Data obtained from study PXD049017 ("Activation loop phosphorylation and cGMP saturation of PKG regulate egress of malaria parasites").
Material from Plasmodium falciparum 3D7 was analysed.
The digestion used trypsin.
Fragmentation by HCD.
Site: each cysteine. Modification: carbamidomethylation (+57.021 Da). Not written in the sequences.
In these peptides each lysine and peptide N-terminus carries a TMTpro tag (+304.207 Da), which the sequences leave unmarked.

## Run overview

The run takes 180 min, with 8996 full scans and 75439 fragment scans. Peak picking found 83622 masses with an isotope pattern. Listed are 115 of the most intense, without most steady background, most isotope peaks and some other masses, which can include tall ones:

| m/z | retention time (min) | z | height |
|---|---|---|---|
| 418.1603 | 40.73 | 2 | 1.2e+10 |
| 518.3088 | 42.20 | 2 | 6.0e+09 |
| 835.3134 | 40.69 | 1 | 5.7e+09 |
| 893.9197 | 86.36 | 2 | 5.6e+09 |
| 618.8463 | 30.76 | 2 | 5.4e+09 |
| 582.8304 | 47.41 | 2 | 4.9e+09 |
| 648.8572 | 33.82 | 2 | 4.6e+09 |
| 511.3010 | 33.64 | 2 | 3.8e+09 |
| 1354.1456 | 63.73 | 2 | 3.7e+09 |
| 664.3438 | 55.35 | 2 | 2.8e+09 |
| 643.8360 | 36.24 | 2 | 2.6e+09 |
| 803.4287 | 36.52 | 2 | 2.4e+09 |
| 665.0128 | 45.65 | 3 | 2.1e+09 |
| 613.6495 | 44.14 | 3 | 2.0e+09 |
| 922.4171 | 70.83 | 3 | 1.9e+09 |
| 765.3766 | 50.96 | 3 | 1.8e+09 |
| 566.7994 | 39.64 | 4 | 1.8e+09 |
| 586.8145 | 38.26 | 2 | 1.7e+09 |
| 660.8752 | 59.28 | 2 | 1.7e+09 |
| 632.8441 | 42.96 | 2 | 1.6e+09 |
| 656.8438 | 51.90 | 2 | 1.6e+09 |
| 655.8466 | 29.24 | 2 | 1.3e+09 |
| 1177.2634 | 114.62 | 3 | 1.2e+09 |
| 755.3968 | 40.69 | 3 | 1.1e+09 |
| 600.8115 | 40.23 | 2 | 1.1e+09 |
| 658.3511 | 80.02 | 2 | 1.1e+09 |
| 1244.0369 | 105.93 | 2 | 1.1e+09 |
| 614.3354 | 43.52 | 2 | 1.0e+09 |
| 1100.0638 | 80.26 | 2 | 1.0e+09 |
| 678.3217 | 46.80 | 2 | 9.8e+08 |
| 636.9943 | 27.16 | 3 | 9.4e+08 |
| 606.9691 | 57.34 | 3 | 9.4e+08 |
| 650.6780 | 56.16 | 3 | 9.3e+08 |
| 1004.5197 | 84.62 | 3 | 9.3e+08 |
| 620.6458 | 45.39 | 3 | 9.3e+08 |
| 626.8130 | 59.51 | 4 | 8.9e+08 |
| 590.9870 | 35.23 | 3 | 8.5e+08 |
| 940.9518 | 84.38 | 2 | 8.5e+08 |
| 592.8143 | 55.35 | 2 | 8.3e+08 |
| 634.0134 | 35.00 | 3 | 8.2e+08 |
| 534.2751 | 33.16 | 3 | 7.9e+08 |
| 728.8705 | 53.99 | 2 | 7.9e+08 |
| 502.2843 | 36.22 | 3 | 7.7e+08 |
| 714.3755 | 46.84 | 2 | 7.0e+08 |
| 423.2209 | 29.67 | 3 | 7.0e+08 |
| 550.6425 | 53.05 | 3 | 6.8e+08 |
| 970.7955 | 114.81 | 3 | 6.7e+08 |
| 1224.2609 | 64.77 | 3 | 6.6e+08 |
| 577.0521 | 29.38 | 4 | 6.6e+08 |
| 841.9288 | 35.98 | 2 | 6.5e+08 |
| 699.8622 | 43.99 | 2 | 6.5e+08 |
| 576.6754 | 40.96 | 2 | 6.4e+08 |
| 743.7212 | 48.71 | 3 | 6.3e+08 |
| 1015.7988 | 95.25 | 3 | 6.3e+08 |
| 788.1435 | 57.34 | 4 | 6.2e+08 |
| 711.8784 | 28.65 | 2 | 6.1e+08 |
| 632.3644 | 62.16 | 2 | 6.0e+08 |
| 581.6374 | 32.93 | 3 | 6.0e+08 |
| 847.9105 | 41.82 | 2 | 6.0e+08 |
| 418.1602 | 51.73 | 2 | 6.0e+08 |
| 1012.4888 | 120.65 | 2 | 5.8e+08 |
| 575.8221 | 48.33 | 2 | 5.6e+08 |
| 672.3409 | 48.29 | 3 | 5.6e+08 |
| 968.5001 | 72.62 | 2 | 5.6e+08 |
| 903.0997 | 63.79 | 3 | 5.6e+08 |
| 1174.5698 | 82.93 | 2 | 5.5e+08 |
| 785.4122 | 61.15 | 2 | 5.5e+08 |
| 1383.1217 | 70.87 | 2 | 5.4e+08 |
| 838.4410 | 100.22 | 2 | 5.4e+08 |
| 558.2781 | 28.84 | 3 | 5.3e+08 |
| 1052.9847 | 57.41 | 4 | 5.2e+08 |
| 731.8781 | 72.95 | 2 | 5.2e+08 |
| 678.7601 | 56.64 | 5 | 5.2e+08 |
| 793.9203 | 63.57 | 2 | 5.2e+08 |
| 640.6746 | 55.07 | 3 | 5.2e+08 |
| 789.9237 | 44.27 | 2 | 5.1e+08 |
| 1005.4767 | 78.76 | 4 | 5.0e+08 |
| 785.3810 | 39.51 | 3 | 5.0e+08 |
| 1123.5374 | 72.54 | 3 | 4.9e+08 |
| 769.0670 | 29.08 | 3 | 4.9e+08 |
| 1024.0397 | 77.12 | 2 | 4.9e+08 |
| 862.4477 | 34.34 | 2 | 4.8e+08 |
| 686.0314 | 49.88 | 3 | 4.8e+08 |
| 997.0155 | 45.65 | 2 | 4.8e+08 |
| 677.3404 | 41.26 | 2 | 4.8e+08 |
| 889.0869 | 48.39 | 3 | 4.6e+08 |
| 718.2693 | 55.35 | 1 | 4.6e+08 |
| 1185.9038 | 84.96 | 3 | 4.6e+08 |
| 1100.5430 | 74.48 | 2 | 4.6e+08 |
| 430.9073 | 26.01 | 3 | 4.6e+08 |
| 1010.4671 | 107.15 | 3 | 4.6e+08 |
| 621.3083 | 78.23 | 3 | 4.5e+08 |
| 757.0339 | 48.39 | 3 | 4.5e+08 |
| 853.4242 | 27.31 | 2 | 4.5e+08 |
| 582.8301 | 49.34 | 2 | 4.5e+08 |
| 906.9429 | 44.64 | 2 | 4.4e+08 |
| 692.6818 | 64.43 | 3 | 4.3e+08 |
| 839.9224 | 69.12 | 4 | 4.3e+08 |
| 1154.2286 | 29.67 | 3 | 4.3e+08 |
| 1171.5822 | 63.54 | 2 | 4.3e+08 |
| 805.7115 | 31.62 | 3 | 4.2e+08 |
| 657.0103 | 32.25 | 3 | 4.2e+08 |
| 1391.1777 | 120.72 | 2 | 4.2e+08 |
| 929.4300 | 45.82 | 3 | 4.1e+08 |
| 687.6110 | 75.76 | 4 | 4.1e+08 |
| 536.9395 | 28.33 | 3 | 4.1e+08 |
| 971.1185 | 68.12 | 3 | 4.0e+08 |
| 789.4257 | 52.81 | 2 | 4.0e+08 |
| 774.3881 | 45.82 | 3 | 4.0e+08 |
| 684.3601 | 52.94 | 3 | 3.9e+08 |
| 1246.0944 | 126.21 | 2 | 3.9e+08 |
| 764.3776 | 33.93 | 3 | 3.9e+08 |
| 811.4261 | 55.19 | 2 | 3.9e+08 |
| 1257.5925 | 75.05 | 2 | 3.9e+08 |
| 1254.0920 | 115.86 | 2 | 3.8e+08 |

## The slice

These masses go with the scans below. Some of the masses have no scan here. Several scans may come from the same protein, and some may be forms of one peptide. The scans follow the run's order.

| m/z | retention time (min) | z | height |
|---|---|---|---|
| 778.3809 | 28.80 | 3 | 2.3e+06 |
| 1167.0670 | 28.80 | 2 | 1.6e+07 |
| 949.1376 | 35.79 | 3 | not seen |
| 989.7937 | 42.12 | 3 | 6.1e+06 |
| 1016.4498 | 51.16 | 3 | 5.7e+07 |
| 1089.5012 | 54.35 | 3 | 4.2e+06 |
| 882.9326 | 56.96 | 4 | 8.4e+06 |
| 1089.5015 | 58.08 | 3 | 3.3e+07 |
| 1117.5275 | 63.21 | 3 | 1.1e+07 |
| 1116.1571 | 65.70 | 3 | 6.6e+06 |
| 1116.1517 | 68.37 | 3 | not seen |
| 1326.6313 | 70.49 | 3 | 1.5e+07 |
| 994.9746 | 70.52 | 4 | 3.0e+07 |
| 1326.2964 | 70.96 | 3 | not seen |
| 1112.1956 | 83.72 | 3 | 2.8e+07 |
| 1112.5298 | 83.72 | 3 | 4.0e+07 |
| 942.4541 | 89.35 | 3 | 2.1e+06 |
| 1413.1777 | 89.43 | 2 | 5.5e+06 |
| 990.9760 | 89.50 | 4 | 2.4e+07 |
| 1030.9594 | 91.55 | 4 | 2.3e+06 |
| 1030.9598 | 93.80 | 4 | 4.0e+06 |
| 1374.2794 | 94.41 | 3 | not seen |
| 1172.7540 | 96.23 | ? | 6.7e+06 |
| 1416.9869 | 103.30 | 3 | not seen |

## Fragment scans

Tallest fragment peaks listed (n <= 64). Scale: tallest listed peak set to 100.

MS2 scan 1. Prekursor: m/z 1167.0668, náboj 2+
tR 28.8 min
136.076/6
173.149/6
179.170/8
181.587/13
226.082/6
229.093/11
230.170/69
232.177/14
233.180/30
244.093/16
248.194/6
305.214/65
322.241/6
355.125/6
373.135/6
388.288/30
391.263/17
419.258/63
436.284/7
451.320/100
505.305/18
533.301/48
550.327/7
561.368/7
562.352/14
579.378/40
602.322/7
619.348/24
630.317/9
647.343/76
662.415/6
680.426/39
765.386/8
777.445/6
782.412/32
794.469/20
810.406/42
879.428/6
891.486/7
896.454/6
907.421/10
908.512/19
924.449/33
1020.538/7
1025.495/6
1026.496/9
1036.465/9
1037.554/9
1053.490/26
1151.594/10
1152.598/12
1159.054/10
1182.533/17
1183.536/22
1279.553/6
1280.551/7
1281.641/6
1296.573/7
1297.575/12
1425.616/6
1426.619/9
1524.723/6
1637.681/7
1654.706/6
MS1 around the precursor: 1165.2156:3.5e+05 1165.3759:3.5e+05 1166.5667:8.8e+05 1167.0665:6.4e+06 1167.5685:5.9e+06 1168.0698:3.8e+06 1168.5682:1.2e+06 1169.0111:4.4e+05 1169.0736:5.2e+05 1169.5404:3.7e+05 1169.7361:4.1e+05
Ranked matches:
* NNNYNEENENNTQK (confident)
From: Uncharacterized protein (PF3D7_0822900, Q8IB63)
Peaks accounted for:
  451.320 y1
  647.343 b3
  305.214 whole tag
  419.258 b1
  533.301 b2
  810.406 b4
  579.378 y2
  680.426 y3
  924.449 b5
  782.412 a4
  1053.490 b6
  619.348 a3
  1183.536 b7 iso1
  794.469 y4
  908.512 y5
  505.305 a2
  1182.533 b7
  391.263 a1
  244.093 internal NE
  562.352 y2-NH3
  1152.598 y7 iso1
  229.093 internal NN
  907.421 b5-NH3
  1151.594 y7
  1036.465 b6-NH3
  1037.554 y6
  630.317 b3-NH3
  1426.619 b9 iso1
  891.486 y5-NH3
  1280.551 b8-NH3 iso1
  561.368 y2-H2O
  1296.573 b8
  662.415 y3-H2O
  777.445 y4-NH3
  896.454 a5
  1025.495 a6
  1279.553 b8-NH3
  136.076 imm. Y
  226.082 internal NE-H2O
  355.125 internal NEE-H2O
  373.135 internal NEE
  1425.616 b9

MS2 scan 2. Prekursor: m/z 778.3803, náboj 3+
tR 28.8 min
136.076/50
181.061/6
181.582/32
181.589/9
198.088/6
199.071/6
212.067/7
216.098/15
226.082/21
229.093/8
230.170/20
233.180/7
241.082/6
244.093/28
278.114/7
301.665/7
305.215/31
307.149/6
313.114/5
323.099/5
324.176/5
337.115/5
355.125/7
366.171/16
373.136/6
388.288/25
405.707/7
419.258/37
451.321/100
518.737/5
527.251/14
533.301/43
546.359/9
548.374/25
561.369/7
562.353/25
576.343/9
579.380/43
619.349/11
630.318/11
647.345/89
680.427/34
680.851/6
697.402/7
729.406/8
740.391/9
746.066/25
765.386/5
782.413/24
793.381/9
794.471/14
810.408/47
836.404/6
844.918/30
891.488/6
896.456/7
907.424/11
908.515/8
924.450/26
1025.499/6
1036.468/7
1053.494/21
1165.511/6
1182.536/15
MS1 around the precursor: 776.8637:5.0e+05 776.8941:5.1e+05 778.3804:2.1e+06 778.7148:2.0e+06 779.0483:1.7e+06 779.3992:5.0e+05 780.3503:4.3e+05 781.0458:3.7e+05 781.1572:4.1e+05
The same neutral mass as scan 1, at another charge and at about the same time. Recurring here: that scan's b5, b6, b7, y1, y2, y3, y4 and y5.
Ranked matches:
* NNNYNEENENNTQK (confident)
From: Uncharacterized protein (PF3D7_0822900, Q8IB63)
Peaks accounted for:
  451.321 y1
  647.345 b3
  136.076 imm. Y
  810.408 b4
  533.301 b2
  579.380 y2
  419.258 b1
  680.427 y3
  305.215 whole tag
  244.093 internal NE
  924.450 b5
  562.353 y2-NH3
  782.413 a4
  226.082 internal NE-H2O
  1053.494 b6
  216.098 internal NT
  1182.536 b7
  794.471 y4
  907.424 b5-NH3
  630.318 b3-NH3
  619.349 a3
  793.381 b4-NH3
  908.515 y5
  229.093 internal NN
  561.369 y2-H2O
  896.456 a5
  355.125 internal NEE-H2O
  278.114 internal NY
  1036.468 b6-NH3
  373.136 internal NEE
  1025.499 a6
  1165.511 b7-NH3
  198.088 internal NT-H2O
  891.488 y5-NH3

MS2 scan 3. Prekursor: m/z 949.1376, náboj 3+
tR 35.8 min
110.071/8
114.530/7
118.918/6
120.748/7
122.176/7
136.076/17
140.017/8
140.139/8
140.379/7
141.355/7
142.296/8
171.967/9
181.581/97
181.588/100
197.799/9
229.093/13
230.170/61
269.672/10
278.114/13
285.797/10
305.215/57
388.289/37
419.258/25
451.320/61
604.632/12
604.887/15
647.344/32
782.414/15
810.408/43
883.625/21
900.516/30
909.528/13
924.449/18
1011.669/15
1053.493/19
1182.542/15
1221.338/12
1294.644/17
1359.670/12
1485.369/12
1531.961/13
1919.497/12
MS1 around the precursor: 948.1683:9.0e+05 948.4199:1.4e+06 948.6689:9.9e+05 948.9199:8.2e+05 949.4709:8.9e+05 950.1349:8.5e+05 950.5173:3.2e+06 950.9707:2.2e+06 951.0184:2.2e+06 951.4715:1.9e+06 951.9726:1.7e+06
Against scan 2, the neutral mass is about 512.27 Da heavier. Recurring here: that scan's b1, b3, b4, b5, b6, b7 and y1.
Ranked matches:
* NNNYNEENENNT(+79.97)QKK (confident)
From: Uncharacterized protein (PF3D7_0822900, Q8IB63)
Peaks accounted for:
  451.320 y1
  305.215 whole tag
  810.408 b4
  647.344 b3
  419.258 b1
  883.625 y2
  1053.493 b6
  924.449 b5
  136.076 imm. Y
  604.887 y5-H3PO4++
  1182.542 b7
  782.414 a4

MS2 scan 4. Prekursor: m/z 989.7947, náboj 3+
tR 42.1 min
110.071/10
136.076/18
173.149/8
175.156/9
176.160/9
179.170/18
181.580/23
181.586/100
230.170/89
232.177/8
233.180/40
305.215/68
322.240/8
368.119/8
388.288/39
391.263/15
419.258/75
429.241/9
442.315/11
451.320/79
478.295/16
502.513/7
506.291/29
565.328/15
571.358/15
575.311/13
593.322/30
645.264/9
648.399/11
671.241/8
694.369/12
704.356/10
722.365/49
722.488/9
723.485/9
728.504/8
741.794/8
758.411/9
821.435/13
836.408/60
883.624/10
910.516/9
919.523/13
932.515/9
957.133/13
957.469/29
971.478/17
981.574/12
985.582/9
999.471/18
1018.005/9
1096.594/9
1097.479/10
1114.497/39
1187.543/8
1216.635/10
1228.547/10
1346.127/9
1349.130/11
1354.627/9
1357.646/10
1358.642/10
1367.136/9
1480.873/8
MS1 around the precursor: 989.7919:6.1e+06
Ranked matches:
* NSSENYDNGS(+79.97)GSDDEEKK (probable)
* NSSENYDNGSGS(+79.97)DDEEKK (unlikely)
These differ only in where the modification sits.
From: Uncharacterized protein (PF3D7_0822900, Q8IB63)
Peaks accounted for, taking the likeliest candidate:
  451.320 y1
  419.258 b1
  305.215 whole tag
  836.408 b5
  722.365 b4
  1114.497 b7
  593.322 b3
  957.469 p-H3PO4+++ iso1
  506.291 b2
  136.076 imm. Y
  999.471 b6
  971.478 a6
  478.295 a2
  391.263 a1
  565.328 a3
  571.358 y4++
  821.435 y10-H3PO4++
  575.311 b3-H2O
  957.133 p-H3PO4+++
  694.369 a4
  442.315 y2++
  883.624 y2
  1097.479 b7-NH3
  1228.547 b8
  704.356 b4-H2O
  758.411 y8++

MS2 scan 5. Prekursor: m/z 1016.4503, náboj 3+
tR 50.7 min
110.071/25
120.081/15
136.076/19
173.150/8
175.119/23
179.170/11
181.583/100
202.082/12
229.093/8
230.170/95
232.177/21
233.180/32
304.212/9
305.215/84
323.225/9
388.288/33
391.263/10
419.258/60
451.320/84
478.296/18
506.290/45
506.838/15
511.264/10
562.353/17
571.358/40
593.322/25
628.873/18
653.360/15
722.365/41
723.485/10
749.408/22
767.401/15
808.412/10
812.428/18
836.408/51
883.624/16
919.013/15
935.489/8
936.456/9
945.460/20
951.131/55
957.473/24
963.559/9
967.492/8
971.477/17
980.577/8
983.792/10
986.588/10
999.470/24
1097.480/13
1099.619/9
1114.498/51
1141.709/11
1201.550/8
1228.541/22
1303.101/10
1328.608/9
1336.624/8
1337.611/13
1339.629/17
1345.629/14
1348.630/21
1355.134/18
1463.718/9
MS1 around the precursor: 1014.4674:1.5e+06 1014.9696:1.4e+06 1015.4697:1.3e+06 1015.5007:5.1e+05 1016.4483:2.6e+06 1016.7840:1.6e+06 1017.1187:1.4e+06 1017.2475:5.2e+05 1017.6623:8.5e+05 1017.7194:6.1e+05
Relative to scan 4, the neutral mass is about 79.97 Da heavier. The peaks in common include scan 4's b4, b5, b6, b7, b8, y1, y2 and y4++.
Ranked matches:
* NSSENYDNGS(+79.97)GS(+79.97)DDEEKK (confident)
From: Uncharacterized protein (PF3D7_0822900, Q8IB63)
Peaks accounted for:
  305.215 whole tag
  451.320 y1
  419.258 b1
  836.408 b5
  1114.498 b7
  506.290 b2
  722.365 b4
  571.358 y4++
  593.322 b3
  999.470 b6
  749.408 y8-H3PO4++
  1228.541 b8
  136.076 imm. Y
  628.873 y5++
  478.296 a2
  562.353 y4-H2O++
  971.477 a6
  883.624 y2
  506.838 y3++
  1097.480 b7-NH3
  1141.709 y4
  983.792 p-H3PO4+++
  391.263 a1
  808.412 a5

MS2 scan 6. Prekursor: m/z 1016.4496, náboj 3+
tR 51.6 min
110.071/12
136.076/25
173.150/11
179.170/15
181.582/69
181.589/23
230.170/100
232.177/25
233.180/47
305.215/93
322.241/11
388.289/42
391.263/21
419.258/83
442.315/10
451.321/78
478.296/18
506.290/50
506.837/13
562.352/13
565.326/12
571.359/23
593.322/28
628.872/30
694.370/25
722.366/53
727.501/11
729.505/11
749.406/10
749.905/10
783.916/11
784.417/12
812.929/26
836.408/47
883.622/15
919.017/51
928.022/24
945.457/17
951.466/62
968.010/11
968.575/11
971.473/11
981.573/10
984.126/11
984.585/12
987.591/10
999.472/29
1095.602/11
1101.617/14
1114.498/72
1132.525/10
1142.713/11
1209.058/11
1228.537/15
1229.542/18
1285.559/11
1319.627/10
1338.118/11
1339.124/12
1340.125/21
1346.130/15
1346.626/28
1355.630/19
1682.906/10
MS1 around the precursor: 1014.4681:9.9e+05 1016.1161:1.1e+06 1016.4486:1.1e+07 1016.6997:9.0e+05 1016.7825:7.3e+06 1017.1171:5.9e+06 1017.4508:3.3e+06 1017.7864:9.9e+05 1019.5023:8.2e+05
Same precursor as scan 5. Shared peaks include that scan's b6, b7, b8, y1, y2, y3++, y4++ and y5++.
Ranked matches:
* NSSENYDNGS(+79.97)GS(+79.97)DDEEKK (confident)
From: Uncharacterized protein (PF3D7_0822900, Q8IB63)
Peaks accounted for:
  305.215 whole tag
  419.258 b1
  451.321 y1
  1114.498 b7
  722.366 b4
  506.290 b2
  836.408 b5
  628.872 y5++
  999.472 b6
  593.322 b3
  136.076 imm. Y
  694.370 a4
  571.359 y4++
  391.263 a1
  478.296 a2
  1229.542 b8 iso1
  1228.537 b8
  883.622 y2
  562.352 y4-H2O++
  506.837 y3++
  565.326 a3
  1285.559 b9
  971.473 a6
  442.315 y2++
  749.905 y8-H3PO4++ iso1
  749.406 y8-H3PO4++

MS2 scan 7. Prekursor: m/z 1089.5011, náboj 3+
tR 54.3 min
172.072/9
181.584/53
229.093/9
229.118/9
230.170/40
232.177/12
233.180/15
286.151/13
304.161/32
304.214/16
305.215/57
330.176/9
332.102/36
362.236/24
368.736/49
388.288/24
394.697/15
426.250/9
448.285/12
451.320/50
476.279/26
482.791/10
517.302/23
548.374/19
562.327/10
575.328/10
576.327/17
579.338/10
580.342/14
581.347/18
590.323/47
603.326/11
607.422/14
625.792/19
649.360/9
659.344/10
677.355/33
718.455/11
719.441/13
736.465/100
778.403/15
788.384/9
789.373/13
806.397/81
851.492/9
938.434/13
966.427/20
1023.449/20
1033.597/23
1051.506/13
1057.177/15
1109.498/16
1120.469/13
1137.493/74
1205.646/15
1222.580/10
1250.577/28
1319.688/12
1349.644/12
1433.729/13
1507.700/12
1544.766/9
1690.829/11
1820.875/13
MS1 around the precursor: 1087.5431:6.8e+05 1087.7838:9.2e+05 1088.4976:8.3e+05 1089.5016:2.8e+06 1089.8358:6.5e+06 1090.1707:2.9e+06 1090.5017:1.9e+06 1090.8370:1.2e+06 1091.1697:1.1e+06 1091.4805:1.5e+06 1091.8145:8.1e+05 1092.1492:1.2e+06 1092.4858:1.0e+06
Ranked matches:
* GNNSECGNIVEEQNNGDS(+79.97)LDERK (confident)
From: Uncharacterized protein (PF3D7_0822900, Q8IB63)
Peaks accounted for:
  736.465 y3
  806.397 b5
  1137.493 b8
  305.215 whole tag
  451.320 y1
  368.736 y3++
  590.323 b3
  332.102 internal CGN
  677.355 b4
  1250.577 b9
  476.279 b2
  362.236 b1
  1033.597 y6-H3PO4
  517.302 y6-H3PO4++
  1023.449 b7
  966.427 b6
  304.214 y2++
  1109.498 a8
  778.403 a5
  1205.646 y8-H3PO4
  607.422 y2
  286.151 internal ER
  719.441 y3-NH3
  1120.469 b8-NH3
  1433.729 y10-H3PO4
  938.434 a6
  789.373 b5-NH3
  448.285 a2
  1349.644 b10
  1319.688 y9-H3PO4
  718.455 y3-H2O
  1690.829 y12-H3PO4
  603.326 y8-H3PO4++
  659.344 b4-H2O
  562.327 a3
  482.791 y5++
  1222.580 a9
  649.360 a4
  788.384 b5-H2O
  851.492 y4
  426.250 y4++
  229.118 internal VE
  229.093 internal NN
  172.072 internal GN

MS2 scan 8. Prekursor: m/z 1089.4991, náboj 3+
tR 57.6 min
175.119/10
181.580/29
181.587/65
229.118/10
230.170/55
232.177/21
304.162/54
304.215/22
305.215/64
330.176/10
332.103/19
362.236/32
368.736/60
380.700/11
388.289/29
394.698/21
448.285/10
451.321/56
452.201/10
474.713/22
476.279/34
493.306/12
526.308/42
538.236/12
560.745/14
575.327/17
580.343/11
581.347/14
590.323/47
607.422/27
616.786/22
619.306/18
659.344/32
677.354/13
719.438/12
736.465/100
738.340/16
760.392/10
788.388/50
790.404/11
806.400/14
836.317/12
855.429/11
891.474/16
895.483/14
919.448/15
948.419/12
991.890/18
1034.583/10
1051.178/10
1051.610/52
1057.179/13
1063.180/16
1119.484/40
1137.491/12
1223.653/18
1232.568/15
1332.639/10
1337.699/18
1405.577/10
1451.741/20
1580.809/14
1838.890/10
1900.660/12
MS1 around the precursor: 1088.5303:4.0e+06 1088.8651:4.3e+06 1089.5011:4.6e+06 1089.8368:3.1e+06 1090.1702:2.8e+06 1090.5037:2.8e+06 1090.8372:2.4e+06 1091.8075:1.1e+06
The same precursor as scan 7, but 3 min later. A modification may sit on another residue here, which would move the fragments between the two sites. Recurring here: scan 7's b1, b2, b3, y1, y2, y2++, y3 and y3++.
Ranked matches:
* GNNS(+79.97)ECGNIVEEQNNGDSLDERK (confident)
From: Uncharacterized protein (PF3D7_0822900, Q8IB63)
Peaks accounted for:
  736.465 y3
  305.215 whole tag
  368.736 y3++
  451.321 y1
  1051.610 y6
  788.388 b5-H3PO4
  590.323 b3
  526.308 y6++
  1119.484 b8-H3PO4
  476.279 b2
  362.236 b1
  659.344 b4-H3PO4
  607.422 y2
  304.215 y2++
  1451.741 y10
  332.103 internal CGN
  1337.699 y9
  1223.653 y8
  1232.568 b9-H3PO4
  919.448 y13++
  719.438 y3-NH3
  948.419 b6-H3PO4
  790.404 y11++
  229.118 internal VE
  448.285 a2
  1034.583 y6-NH3

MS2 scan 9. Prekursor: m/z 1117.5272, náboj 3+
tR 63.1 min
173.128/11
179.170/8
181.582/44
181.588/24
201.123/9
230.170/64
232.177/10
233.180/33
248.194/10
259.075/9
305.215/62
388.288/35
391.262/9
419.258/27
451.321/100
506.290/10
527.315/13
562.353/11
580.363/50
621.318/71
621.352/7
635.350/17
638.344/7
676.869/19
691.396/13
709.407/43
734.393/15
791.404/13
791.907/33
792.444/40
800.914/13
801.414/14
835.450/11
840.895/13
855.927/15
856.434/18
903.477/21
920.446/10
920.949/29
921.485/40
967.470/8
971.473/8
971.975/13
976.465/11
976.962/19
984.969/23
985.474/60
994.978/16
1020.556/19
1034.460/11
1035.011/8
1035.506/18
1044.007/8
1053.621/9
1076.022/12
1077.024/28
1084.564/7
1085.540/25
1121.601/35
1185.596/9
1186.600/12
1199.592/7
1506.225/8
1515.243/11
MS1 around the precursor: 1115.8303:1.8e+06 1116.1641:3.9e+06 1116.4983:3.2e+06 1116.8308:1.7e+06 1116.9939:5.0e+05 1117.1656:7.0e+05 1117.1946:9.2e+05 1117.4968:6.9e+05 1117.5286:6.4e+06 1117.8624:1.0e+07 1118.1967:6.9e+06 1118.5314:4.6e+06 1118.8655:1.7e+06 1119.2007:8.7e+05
Ranked matches:
* NSDKSET(+79.97)NDEEEVTVEM(+15.99)EEK (probable)
* NSDKS(+79.97)ETNDEEEVTVEM(+15.99)EEK (unlikely)
These differ only in where the modification sits.
From: Uncharacterized protein (PF3D7_0822900, Q8IB63)
Peaks accounted for, taking the likeliest candidate:
  451.321 y1
  621.318 b3
  305.215 whole tag
  580.363 y2
  709.407 y3
  792.444 y4-CH4SO
  921.485 y5-CH4SO
  1121.601 y7-CH4SO
  419.258 b1
  984.969 b12-H3PO4++
  1020.556 y6-CH4SO
  676.869 b7-H3PO4++
  856.434 y4
  635.350 b6++
  855.927 b10-H3PO4++
  691.396 y3-H2O
  527.315 b4++
  791.404 b9-H3PO4++
  1186.600 y7 iso1
  562.353 y2-H2O
  920.446 b11-H3PO4++
  506.290 b2
  1053.621 b4
  391.262 a1
  1185.596 y7
  967.470 y5-H2O
  1084.564 y6

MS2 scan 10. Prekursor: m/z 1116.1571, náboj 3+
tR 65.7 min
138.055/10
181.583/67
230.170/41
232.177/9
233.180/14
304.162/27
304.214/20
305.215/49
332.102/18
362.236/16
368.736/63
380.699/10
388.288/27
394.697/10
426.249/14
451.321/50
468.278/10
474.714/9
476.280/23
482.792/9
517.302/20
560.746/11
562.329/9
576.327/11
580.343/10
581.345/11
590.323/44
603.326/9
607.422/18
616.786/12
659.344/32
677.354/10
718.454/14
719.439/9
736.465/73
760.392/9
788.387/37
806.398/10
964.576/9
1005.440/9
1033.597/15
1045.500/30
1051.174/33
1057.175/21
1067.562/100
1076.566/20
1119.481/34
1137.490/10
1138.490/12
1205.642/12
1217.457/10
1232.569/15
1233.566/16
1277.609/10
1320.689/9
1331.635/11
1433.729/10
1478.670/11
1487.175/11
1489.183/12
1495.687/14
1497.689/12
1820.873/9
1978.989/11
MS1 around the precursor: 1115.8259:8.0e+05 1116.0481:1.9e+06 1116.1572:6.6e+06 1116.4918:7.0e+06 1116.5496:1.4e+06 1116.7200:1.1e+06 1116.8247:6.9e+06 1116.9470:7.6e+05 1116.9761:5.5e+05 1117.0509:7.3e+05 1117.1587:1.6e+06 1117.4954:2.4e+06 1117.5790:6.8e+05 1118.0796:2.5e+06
Relative to scan 7, the neutral mass is about 79.97 Da heavier. Recurring here: that scan's b3, y1, y2, y2++, y3, y3++, y4++ and y5++. Shifted by that mass: scan 7's b8 to 1217.457.
Ranked matches:
* GNNS(+79.97)ECGNIVEEQNNGDS(+79.97)LDERK (confident)
From: Uncharacterized protein (PF3D7_0822900, Q8IB63)
Peaks accounted for:
  736.465 y3
  368.736 y3++
  451.321 y1
  305.215 whole tag
  590.323 b3
  788.387 b5-H3PO4
  1119.481 b8-H3PO4
  659.344 b4-H3PO4
  476.280 b2
  304.214 y2++
  517.302 y6-H3PO4++
  607.422 y2
  332.102 internal CGN
  362.236 b1
  1233.566 b9-H3PO4 iso1
  1033.597 y6-H3PO4
  1232.569 b9-H3PO4
  718.454 y3-H2O
  426.249 y4++
  1205.642 y8-H3PO4
  1331.635 b10-H3PO4
  1433.729 y10-H3PO4
  1217.457 b8
  482.792 y5++
  603.326 y8-H3PO4++
  719.439 y3-NH3
  964.576 y5
  562.329 a3
  1005.440 b7-H3PO4

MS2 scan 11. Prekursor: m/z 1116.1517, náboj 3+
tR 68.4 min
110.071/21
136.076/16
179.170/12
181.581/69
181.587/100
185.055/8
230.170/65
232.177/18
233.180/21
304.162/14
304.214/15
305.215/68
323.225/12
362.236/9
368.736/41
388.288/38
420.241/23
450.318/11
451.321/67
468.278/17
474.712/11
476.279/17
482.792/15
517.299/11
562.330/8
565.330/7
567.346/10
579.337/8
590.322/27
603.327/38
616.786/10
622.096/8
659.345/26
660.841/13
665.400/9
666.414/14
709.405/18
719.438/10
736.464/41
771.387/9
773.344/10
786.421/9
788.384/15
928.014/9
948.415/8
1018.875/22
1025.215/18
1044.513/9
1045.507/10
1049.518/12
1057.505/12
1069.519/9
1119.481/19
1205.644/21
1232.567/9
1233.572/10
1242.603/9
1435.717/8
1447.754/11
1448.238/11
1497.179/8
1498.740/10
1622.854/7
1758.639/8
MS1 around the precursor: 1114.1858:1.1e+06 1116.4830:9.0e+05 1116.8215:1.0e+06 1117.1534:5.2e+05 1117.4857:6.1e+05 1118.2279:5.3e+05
Same precursor as scan 10, but 3 min later. The peaks in common include scan 10's b1, b2, b3, y1, y2++, y3, y3++ and y5++.
Ranked matches:
* GNNS(+79.97)ECGNIVEEQNNGDS(+79.97)LDERK (confident)
From: Uncharacterized protein (PF3D7_0822900, Q8IB63)
Peaks accounted for:
  305.215 whole tag
  451.321 y1
  368.736 y3++
  736.464 y3
  603.327 y8-H3PO4++
  590.322 b3
  659.345 b4-H3PO4
  1205.644 y8-H3PO4
  1119.481 b8-H3PO4
  476.279 b2
  304.214 y2++
  482.792 y5++
  788.384 b5-H3PO4
  517.299 y6-H3PO4++
  1233.572 b9-H3PO4 iso1
  719.438 y3-NH3
  362.236 b1
  1232.567 b9-H3PO4
  562.330 a3
  948.415 b6-H3PO4

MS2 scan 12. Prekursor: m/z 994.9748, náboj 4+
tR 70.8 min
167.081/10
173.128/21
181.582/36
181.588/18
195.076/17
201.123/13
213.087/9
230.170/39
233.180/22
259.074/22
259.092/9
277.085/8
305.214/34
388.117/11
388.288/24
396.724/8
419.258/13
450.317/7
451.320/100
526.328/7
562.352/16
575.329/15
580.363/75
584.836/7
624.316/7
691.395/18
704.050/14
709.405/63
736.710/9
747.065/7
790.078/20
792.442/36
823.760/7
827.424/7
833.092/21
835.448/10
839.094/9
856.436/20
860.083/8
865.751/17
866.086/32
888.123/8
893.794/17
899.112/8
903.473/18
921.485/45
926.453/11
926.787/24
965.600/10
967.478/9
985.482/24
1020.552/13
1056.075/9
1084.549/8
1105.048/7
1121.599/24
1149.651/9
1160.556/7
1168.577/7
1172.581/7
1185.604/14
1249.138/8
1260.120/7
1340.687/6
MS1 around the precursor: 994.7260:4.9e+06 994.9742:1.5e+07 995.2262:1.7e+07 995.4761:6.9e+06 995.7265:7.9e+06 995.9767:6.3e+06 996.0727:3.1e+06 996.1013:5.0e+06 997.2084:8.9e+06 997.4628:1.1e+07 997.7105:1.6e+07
Against scan 9, the neutral mass is about 626.31 Da heavier. Recurring here: scan 9's b1, y1, y2, y3, y4, y6 and y7.
Ranked matches:
* NKNS(+79.97)DKS(+79.97)ETNDEEEVTVEM(+15.99)EEK (possible)
* NKNS(+79.97)DKSET(+79.97)NDEEEVTVEM(+15.99)EEK (unlikely)
These differ only in where the modification sits.
From: Uncharacterized protein (PF3D7_0822900, Q8IB63)
Peaks accounted for, taking the likeliest candidate:
  451.320 y1
  580.363 y2
  709.405 y3
  921.485 y5-CH4SO
  792.442 y4-CH4SO
  305.214 whole tag
  1121.599 y7-CH4SO
  985.482 y5
  856.436 y4
  691.395 y3-H2O
  562.352 y2-H2O
  575.329 b5-H3PO4++
  1185.604 y7
  1020.552 y6-CH4SO
  419.258 b1
  965.600 b3
  1149.651 b5-H3PO4
  967.478 y5-H2O
  1084.549 y6
  1168.577 y7-NH3
  624.316 b5++

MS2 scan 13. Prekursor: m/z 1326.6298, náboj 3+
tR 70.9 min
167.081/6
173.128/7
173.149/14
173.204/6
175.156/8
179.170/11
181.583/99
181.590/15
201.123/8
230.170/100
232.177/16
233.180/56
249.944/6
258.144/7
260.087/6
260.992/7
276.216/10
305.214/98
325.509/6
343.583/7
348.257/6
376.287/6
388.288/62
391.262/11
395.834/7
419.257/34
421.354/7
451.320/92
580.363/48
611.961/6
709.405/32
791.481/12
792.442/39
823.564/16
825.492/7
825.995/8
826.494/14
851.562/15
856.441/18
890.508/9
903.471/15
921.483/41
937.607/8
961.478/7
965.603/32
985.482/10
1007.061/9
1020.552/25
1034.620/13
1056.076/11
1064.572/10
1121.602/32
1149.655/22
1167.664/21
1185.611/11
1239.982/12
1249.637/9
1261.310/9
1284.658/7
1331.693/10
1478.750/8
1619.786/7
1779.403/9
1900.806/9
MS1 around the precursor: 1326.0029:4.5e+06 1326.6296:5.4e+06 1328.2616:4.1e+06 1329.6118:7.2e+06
Ranked matches:
* NKNS(+79.97)DKS(+79.97)ETNDEEEVTVEM(+15.99)EEK selected as M+1 (possible)
* NKNS(+79.97)DKSET(+79.97)NDEEEVTVEM(+15.99)EEK selected as M+1 (unlikely)
* NKNS(+79.97)DKSETNDEEEVT(+79.97)VEM(+15.99)EEK selected as M+1 (unlikely)
* NKNSDKS(+79.97)ET(+79.97)NDEEEVTVEM(+15.99)EEK selected as M+1 (unlikely)
These differ only in where the modification sits.
From: Uncharacterized protein (PF3D7_0822900, Q8IB63)
Peaks accounted for, taking the likeliest candidate:
  305.214 whole tag
  451.320 y1
  580.363 y2
  921.483 y5-CH4SO
  792.442 y4-CH4SO
  419.257 b1
  709.405 y3
  965.603 b3
  1121.602 y7-CH4SO
  1020.552 y6-CH4SO
  1149.655 b5-H3PO4
  856.441 y4
  823.564 a2
  851.562 b2
  1034.620 b4-H3PO4
  791.481 b6-H3PO4++
  1185.611 y7
  391.262 a1
  985.482 y5
  1478.750 y10-CH4SO
  937.607 a3
  1284.658 y8

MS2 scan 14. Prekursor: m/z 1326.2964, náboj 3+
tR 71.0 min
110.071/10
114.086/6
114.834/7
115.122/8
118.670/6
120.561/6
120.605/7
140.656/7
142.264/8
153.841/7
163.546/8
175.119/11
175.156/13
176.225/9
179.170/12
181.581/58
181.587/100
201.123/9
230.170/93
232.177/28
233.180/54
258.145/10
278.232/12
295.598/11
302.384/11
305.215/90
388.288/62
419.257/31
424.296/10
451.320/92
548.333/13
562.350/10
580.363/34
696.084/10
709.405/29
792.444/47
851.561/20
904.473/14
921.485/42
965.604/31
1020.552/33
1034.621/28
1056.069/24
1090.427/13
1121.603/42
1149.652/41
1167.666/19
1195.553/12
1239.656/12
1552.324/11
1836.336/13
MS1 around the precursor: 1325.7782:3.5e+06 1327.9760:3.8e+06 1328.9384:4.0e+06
Ranked matches:
* NKNSDKS(+79.97)ETNDEEEVT(+79.97)VEM(+15.99)EEK (unlikely)
* NKNSDKS(+79.97)ET(+79.97)NDEEEVTVEM(+15.99)EEK (unlikely)
* NKNS(+79.97)DKS(+79.97)ETNDEEEVTVEM(+15.99)EEK (unlikely)
* NKNSDKSET(+79.97)NDEEEVT(+79.97)VEM(+15.99)EEK (unlikely)
These differ only in where the modification sits.
From: Uncharacterized protein (PF3D7_0822900, Q8IB63), if the peptide is right
Peaks accounted for, taking the likeliest candidate:
  451.320 y1
  305.215 whole tag
  792.444 y4-CH4SO
  921.485 y5-CH4SO
  1149.652 b5-H2O
  580.363 y2
  1020.552 y6-CH4SO
  965.604 b3
  419.257 b1
  709.405 y3
  1034.621 b4-H2O
  851.561 b2
  1167.666 b5
  562.350 y2-H2O

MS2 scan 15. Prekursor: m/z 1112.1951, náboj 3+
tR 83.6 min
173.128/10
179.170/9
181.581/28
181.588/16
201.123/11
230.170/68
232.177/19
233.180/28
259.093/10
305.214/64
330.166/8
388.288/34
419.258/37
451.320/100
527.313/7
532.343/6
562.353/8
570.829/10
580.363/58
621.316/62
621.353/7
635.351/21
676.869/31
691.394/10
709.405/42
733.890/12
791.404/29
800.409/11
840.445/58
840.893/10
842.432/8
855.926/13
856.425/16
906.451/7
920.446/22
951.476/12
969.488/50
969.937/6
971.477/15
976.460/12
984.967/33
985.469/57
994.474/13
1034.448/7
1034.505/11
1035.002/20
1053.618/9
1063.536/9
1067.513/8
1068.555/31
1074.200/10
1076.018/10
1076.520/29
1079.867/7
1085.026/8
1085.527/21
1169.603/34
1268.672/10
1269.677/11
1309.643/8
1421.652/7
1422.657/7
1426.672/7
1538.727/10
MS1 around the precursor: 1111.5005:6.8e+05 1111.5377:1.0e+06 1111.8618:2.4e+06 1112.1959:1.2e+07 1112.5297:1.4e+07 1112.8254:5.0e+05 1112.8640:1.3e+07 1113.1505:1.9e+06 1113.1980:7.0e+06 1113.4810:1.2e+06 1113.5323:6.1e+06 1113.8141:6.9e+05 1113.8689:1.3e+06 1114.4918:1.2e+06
Against scan 9, this peptide measures about 16.00 Da lighter. Recurring here: that scan's b1, b3, b4, b4++, b6++, y1, y2 and y3. Moved by the same mass: that scan's y4 to 840.445, y6 to 1068.555, y7 to 1169.603.
Ranked matches:
* NSDKSET(+79.97)NDEEEVTVEMEEK (confident)
From: Uncharacterized protein (PF3D7_0822900, Q8IB63)
Peaks accounted for:
  451.320 y1
  305.214 whole tag
  621.316 b3
  840.445 y4
  580.363 y2
  985.469 b12-H3PO4++ iso1
  969.488 y5
  709.405 y3
  419.258 b1
  1169.603 y7
  984.967 b12-H3PO4++
  676.869 b7-H3PO4++
  1068.555 y6
  791.404 b9-H3PO4++
  920.446 b11-H3PO4++
  635.351 b6++
  1085.527 b14-H3PO4++ iso1
  1035.002 b13-H3PO4++ iso1
  856.425 b10-H3PO4++ iso1
  855.926 b10-H3PO4++
  733.890 b8-H3PO4++
  951.476 y5-H2O
  1269.677 y8 iso1
  201.123 internal VT
  1034.505 b13-H3PO4++
  259.093 internal EE
  173.128 internal VT-CO
  570.829 b5++
  691.394 y3-H2O
  1268.672 y8
  1053.618 b4
  1085.026 b14-H3PO4++
  330.166 internal EVT
  562.353 y2-H2O
  527.313 b4++

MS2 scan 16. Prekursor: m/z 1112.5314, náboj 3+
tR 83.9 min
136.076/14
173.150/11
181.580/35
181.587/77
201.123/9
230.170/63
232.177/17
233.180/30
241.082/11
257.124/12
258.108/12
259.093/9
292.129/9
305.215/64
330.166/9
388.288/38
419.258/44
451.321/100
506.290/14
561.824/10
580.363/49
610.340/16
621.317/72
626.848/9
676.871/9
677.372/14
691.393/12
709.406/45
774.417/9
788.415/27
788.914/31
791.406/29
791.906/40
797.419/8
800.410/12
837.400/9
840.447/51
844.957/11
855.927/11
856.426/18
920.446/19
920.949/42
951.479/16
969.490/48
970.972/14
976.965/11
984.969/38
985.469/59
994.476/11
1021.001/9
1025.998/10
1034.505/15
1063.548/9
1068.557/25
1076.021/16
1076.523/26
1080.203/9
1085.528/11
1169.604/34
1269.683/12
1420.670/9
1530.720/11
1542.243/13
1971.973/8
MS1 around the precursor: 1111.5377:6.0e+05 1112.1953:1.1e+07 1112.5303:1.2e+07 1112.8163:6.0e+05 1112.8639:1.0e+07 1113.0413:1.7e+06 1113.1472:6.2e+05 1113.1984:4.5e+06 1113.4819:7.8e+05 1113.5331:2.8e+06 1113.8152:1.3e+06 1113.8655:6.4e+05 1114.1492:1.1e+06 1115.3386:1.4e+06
Ranked matches:
* NSDKS(+79.97)ETNDEEEVTVEMEEK selected as M+1 (likely)
* NSDKSET(+79.97)NDEEEVTVEMEEK selected as M+1 (unlikely)
These differ only in where the modification sits.
From: Uncharacterized protein (PF3D7_0822900, Q8IB63)
Peaks accounted for, taking the likeliest candidate:
  451.321 y1
  621.317 b3
  305.215 whole tag
  985.469 b12-H3PO4++ iso1
  840.447 y4
  580.363 y2
  969.490 y5
  709.406 y3
  419.258 b1
  920.949 b11-H3PO4++ iso1
  791.906 b9-H3PO4++ iso1
  984.969 b12-H3PO4++
  1169.604 y7
  791.406 b9-H3PO4++
  1068.557 y6
  920.446 b11-H3PO4++
  856.426 b10-H3PO4++ iso1
  951.479 y5-H2O
  1034.505 b13-H3PO4++
  677.372 b7-H3PO4++ iso1
  506.290 b2
  691.393 y3-H2O
  855.927 b10-H3PO4++
  241.082 internal EE-H2O
  561.824 b5-H3PO4++
  259.093 internal EE
  201.123 internal VT
  330.166 internal EVT
  676.871 b7-H3PO4++

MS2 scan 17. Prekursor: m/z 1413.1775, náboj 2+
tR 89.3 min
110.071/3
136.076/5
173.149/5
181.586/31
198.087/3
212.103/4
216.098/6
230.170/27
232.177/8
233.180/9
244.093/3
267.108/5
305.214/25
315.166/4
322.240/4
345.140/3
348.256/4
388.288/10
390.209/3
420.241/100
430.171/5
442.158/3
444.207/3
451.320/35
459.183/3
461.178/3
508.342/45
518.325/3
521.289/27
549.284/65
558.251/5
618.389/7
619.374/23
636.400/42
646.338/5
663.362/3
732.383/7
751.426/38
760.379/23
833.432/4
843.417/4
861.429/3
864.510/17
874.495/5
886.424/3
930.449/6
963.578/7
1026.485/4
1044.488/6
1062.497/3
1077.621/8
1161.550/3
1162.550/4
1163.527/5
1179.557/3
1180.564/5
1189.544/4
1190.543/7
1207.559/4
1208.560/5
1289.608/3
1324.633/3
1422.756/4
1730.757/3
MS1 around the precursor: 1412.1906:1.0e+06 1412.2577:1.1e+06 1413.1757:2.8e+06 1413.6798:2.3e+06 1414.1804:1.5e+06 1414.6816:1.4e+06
Ranked matches:
* DEPNTSNYVNT(+79.97)ENVIDQGK (probable)
* DEPNTS(+79.97)NYVNTENVIDQGK (unlikely)
These differ only in where the modification sits.
From: Uncharacterized protein (PF3D7_0822900, Q8IB63)
Peaks accounted for, taking the likeliest candidate:
  420.241 b1
  549.284 b2
  508.342 y2
  636.400 y3
  751.426 y4
  451.320 y1
  521.289 a2
  305.214 whole tag
  760.379 b4
  619.374 y3-NH3
  864.510 y5
  1077.621 y7
  963.578 y6
  732.383 a4
  618.389 y3-H2O
  1044.488 b7-H2O
  216.098 internal NT
  930.449 b6-H2O
  1208.560 b8-H2O iso1
  136.076 imm. Y
  646.338 b3
  212.103 internal PN
  843.417 b5-H2O
  833.432 a5
  1207.559 b8-H2O
  1324.633 b9
  861.429 b5
  1062.497 b7
  244.093 internal EN
  198.087 internal NT-H2O

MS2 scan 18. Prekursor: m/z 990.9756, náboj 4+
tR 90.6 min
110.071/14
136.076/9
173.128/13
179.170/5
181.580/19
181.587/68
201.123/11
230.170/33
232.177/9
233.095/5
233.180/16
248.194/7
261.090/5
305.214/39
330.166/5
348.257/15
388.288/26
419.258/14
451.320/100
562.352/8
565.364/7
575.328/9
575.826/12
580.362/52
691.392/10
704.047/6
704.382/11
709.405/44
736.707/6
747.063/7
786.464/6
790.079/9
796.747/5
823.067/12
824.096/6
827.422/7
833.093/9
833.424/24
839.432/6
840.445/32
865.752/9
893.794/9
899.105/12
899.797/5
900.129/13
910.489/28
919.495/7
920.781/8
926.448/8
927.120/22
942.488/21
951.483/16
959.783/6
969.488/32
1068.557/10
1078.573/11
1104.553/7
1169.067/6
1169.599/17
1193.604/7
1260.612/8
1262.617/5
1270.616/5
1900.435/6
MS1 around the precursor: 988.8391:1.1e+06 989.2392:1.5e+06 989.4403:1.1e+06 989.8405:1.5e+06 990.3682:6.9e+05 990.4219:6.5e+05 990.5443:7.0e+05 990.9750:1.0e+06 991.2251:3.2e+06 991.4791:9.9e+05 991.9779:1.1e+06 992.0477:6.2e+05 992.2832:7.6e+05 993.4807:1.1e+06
Compared with scan 15, the neutral mass is about 626.31 Da heavier. Shared peaks include that scan's b1, y1, y2, y3, y4, y5, y6 and y7.
Ranked matches:
* NKNS(+79.97)DKS(+79.97)ETNDEEEVTVEMEEK (likely)
* NKNS(+79.97)DKSET(+79.97)NDEEEVTVEMEEK (unlikely)
These differ only in where the modification sits.
From: Uncharacterized protein (PF3D7_0822900, Q8IB63)
Peaks accounted for, taking the likeliest candidate:
  451.320 y1
  580.362 y2
  709.405 y3
  305.214 whole tag
  840.445 y4
  969.488 y5
  1169.599 y7
  951.483 y5-H2O
  419.258 b1
  575.826 b5-H3PO4++ iso1
  691.392 y3-H2O
  1068.557 y6
  575.328 b5-H3PO4++
  562.352 y2-H2O
  1104.553 b11-H3PO4++
  330.166 internal EVT

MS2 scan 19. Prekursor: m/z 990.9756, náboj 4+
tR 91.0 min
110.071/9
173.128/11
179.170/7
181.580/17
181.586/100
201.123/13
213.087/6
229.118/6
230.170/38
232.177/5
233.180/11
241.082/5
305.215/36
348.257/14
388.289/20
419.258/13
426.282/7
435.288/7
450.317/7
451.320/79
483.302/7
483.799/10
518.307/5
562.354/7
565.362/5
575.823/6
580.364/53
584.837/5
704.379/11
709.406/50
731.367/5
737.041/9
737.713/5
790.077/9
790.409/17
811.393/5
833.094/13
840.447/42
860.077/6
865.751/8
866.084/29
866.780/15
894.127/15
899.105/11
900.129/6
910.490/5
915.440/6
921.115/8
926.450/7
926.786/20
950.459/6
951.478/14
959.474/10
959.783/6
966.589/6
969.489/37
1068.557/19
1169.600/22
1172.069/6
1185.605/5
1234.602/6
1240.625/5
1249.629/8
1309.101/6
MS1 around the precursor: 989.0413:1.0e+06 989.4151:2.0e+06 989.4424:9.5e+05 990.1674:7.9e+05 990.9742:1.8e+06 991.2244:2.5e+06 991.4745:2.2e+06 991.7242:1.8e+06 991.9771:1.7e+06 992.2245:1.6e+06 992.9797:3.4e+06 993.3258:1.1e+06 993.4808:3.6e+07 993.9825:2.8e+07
Ranked matches:
* NKNS(+79.97)DKS(+79.97)ETNDEEEVTVEMEEK (possible)
* NKNSDKS(+79.97)ET(+79.97)NDEEEVTVEMEEK (unlikely)
* NKNS(+79.97)DKSET(+79.97)NDEEEVTVEMEEK (unlikely)
These differ only in where the modification sits.
From: Uncharacterized protein (PF3D7_0822900, Q8IB63)
Peaks accounted for, taking the likeliest candidate:
  451.320 y1
  580.364 y2
  709.406 y3
  840.447 y4
  969.489 y5
  305.215 whole tag
  1169.600 y7
  1068.557 y6
  951.478 y5-H2O
  419.258 b1
  426.282 b2++
  562.354 y2-H2O
  483.302 b3++

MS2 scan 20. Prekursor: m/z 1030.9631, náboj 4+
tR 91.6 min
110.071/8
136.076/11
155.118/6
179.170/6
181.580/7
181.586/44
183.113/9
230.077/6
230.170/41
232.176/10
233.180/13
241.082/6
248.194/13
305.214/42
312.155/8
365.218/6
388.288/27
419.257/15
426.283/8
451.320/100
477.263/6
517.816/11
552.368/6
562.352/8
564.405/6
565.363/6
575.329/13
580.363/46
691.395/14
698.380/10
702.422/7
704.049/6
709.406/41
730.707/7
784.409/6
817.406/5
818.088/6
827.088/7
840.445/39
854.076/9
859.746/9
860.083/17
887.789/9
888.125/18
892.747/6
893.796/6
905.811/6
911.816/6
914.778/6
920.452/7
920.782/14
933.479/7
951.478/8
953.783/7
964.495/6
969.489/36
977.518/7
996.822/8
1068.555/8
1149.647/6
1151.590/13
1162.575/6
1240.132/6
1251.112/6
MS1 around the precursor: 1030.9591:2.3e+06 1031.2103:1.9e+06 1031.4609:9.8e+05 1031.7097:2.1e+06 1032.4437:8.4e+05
Against scan 15, this peptide measures about 786.26 Da heavier. The peaks in common include that scan's b1, y1, y2, y3, y4, y5 and y6.
Ranked matches:
* NKNS(+79.97)DKS(+79.97)ET(+79.97)NDEEEVT(+79.97)VEMEEK (confident)
From: Uncharacterized protein (PF3D7_0822900, Q8IB63)
Peaks accounted for:
  451.320 y1
  580.363 y2
  305.214 whole tag
  709.406 y3
  840.445 y4
  969.489 y5
  419.257 b1
  691.395 y3-H2O
  1151.590 y7-H3PO4
  575.329 b5-H3PO4++
  517.816 b4-H3PO4++
  1068.555 y6
  951.478 y5-H2O
  562.352 y2-H2O
  426.283 b2++
  1149.647 b5-H3PO4
  230.077 internal ND

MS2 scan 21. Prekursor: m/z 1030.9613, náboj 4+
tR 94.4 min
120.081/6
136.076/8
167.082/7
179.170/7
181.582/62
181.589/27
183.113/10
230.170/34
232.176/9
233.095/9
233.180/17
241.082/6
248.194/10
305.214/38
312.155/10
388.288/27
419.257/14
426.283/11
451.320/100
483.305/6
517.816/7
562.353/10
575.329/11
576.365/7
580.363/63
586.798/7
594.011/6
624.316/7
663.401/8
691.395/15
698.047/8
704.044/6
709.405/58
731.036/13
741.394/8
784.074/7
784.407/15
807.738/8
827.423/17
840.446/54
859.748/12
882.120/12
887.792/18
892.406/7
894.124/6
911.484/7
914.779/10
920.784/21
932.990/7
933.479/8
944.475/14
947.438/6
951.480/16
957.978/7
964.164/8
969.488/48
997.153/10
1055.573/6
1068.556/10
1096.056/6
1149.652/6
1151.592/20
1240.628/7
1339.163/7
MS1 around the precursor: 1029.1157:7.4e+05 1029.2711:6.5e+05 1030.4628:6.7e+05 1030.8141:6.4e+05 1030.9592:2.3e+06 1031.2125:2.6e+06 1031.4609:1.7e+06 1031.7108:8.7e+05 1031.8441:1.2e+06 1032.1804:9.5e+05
The same precursor as scan 20, but 3 min later. Recurring here: scan 20's b1, b2++, y1, y2, y3, y4, y5 and y6.
Ranked matches:
* NKNS(+79.97)DKS(+79.97)ET(+79.97)NDEEEVT(+79.97)VEMEEK (confident)
From: Uncharacterized protein (PF3D7_0822900, Q8IB63)
Peaks accounted for:
  451.320 y1
  580.363 y2
  709.405 y3
  840.446 y4
  969.488 y5
  305.214 whole tag
  1151.592 y7-H3PO4
  951.480 y5-H2O
  691.395 y3-H2O
  419.257 b1
  575.329 b5-H3PO4++
  426.283 b2++
  1068.556 y6
  562.353 y2-H2O
  624.316 b5++
  517.816 b4-H3PO4++
  483.305 b3++
  1149.652 b5-H3PO4

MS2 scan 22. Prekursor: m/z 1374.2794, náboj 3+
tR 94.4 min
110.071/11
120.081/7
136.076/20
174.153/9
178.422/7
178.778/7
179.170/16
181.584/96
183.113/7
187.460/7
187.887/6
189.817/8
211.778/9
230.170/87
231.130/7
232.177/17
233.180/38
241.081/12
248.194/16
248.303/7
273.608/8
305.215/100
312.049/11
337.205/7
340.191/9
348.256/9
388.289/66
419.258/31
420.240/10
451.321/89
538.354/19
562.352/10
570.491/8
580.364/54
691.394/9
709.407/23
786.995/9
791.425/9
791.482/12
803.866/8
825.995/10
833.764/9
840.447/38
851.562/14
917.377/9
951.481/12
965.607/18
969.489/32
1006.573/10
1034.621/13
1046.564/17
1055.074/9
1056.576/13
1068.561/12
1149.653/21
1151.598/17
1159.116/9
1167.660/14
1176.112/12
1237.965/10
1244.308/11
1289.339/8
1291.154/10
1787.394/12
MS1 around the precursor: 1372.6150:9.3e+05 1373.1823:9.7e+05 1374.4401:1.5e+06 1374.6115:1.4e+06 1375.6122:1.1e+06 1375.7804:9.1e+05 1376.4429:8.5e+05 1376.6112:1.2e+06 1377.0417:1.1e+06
Same neutral mass as scan 21, in a different charge state and at about the same time. The peaks in common include that scan's b1, y1, y2, y3, y4, y5 and y6.
Ranked matches:
* NKNS(+79.97)DKS(+79.97)ET(+79.97)NDEEEVT(+79.97)VEMEEK (probable)
From: Uncharacterized protein (PF3D7_0822900, Q8IB63)
Peaks accounted for:
  305.215 whole tag
  451.321 y1
  580.364 y2
  840.447 y4
  969.489 y5
  419.258 b1
  709.407 y3
  1149.653 b5-H3PO4
  965.607 b3
  1151.598 y7-H3PO4
  851.562 b2
  1034.621 b4-H3PO4
  1068.561 y6
  951.481 y5-H2O
  791.482 b6-H3PO4++
  562.352 y2-H2O
  691.394 y3-H2O
  803.866 y10++

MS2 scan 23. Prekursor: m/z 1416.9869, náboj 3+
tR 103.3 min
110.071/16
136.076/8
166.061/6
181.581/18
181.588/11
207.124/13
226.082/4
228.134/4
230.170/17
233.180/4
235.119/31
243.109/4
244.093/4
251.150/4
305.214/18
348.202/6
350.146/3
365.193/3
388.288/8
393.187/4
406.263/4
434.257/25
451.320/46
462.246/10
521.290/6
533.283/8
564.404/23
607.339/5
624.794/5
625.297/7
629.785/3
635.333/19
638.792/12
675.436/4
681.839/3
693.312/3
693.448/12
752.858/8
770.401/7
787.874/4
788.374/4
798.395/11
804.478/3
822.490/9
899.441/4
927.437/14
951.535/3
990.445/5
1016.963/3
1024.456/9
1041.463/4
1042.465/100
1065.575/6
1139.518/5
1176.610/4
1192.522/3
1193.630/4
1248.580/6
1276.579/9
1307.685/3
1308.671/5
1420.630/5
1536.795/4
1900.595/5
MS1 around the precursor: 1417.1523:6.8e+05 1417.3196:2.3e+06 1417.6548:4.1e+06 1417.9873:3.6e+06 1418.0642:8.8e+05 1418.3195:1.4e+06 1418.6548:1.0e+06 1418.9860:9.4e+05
Ranked matches:
* ESNYEDPHLNACLS(+79.97)DSNIDGVNINQNEEELK (possible)
* ESNYEDPHLNACLSDS(+79.97)NIDGVNINQNEEELK (possible)
These differ only in where the modification sits.
From: Uncharacterized protein (PF3D7_0822900, Q8IB63)
Peaks accounted for, taking the likeliest candidate:
  1042.465 b6
  451.320 y1
  235.119 internal PH
  434.257 b1
  564.404 y2
  635.333 b3
  305.214 whole tag
  110.071 imm. H
  927.437 b5
  207.124 internal PH-CO
  638.792 b8++
  693.448 y3
  798.395 b4
  462.246 internal PHLN
  822.490 y4
  1024.456 b6-H2O
  1276.579 b8
  533.283 internal PHLNA
  136.076 imm. Y
  770.401 a4
  521.290 b2
  1065.575 y6
  348.202 internal PHL
  1248.580 a8
  1139.518 b7
  607.339 a3
  226.082 internal NE-H2O
  675.436 y3-H2O
  1193.630 y7
  228.134 internal LN
  899.441 a5
  251.150 internal HL
  406.263 a1
  1176.610 y7-NH3
  788.374 b11++ iso1
  243.109 internal NQ
  787.874 b11++
  244.093 internal NE
  804.478 y4-H2O
  693.312 internal PHLNAC
  951.535 y5
  1307.685 y8
  350.146 internal DPH
  365.193 internal HLN
  629.785 b8-H2O++

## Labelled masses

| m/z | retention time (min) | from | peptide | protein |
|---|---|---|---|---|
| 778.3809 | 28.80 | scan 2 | NNNYNEENENNTQK | Uncharacterized protein (Q8IB63) |
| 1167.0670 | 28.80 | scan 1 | NNNYNEENENNTQK | Uncharacterized protein (Q8IB63) |
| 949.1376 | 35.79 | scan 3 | NNNYNEENENNT(+79.97)QKK | Uncharacterized protein (Q8IB63) |
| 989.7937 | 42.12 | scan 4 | NSSENYDNGS(+79.97)GSDDEEKK (site uncertain) | Uncharacterized protein (Q8IB63) |
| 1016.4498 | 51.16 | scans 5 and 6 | NSSENYDNGS(+79.97)GS(+79.97)DDEEKK | Uncharacterized protein (Q8IB63) |
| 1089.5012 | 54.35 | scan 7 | GNNSECGNIVEEQNNGDS(+79.97)LDERK | Uncharacterized protein (Q8IB63) |
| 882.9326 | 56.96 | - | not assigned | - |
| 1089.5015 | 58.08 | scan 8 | GNNS(+79.97)ECGNIVEEQNNGDSLDERK | Uncharacterized protein (Q8IB63) |
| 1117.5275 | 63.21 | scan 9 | NSDKSET(+79.97)NDEEEVTVEM(+15.99)EEK (site uncertain) | Uncharacterized protein (Q8IB63) |
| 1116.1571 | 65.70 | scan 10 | GNNS(+79.97)ECGNIVEEQNNGDS(+79.97)LDERK | Uncharacterized protein (Q8IB63) |
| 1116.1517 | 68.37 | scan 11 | GNNS(+79.97)ECGNIVEEQNNGDS(+79.97)LDERK | Uncharacterized protein (Q8IB63) |
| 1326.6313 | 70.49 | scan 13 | NKNS(+79.97)DKS(+79.97)ETNDEEEVTVEM(+15.99)EEK selected as M+1 (site uncertain) | Uncharacterized protein (Q8IB63) |
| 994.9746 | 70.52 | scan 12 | NKNS(+79.97)DKS(+79.97)ETNDEEEVTVEM(+15.99)EEK (site uncertain) | Uncharacterized protein (Q8IB63) |
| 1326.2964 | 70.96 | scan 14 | NKNSDKS(+79.97)ETNDEEEVT(+79.97)VEM(+15.99)EEK (only a guess) | Uncharacterized protein (Q8IB63), if the peptide is right |
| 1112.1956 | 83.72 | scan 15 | NSDKSET(+79.97)NDEEEVTVEMEEK | Uncharacterized protein (Q8IB63) |
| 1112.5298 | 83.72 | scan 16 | NSDKS(+79.97)ETNDEEEVTVEMEEK selected as M+1 (site uncertain) | Uncharacterized protein (Q8IB63) |
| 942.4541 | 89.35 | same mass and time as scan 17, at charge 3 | DEPNTSNYVNT(+79.97)ENVIDQGK (site uncertain) | Uncharacterized protein (Q8IB63) |
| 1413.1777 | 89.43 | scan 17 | DEPNTSNYVNT(+79.97)ENVIDQGK (site uncertain) | Uncharacterized protein (Q8IB63) |
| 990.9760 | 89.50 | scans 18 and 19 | NKNS(+79.97)DKS(+79.97)ETNDEEEVTVEMEEK (site uncertain) | Uncharacterized protein (Q8IB63) |
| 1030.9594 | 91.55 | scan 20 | NKNS(+79.97)DKS(+79.97)ET(+79.97)NDEEEVT(+79.97)VEMEEK | Uncharacterized protein (Q8IB63) |
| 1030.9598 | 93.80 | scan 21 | NKNS(+79.97)DKS(+79.97)ET(+79.97)NDEEEVT(+79.97)VEMEEK | Uncharacterized protein (Q8IB63) |
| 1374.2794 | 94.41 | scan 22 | NKNS(+79.97)DKS(+79.97)ET(+79.97)NDEEEVT(+79.97)VEMEEK | Uncharacterized protein (Q8IB63) |
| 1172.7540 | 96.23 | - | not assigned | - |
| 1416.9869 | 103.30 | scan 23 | ESNYEDPHLNACLS(+79.97)DSNIDGVNINQNEEELK (site uncertain) | Uncharacterized protein (Q8IB63) |

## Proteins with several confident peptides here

- Scans 1, 2, 3, 4, 5, 6, 7, 8, 9, 10, 11, 12, 13, 15, 16, 17, 18, 19, 20, 21, 22 and 23: 8 peptides of Uncharacterized protein (PF3D7_0822900, Q8IB63). These scans cover residues 166-198, 215-236, 385-426 and 439-469 of its 1176 residues. Scan 14 may belong here too.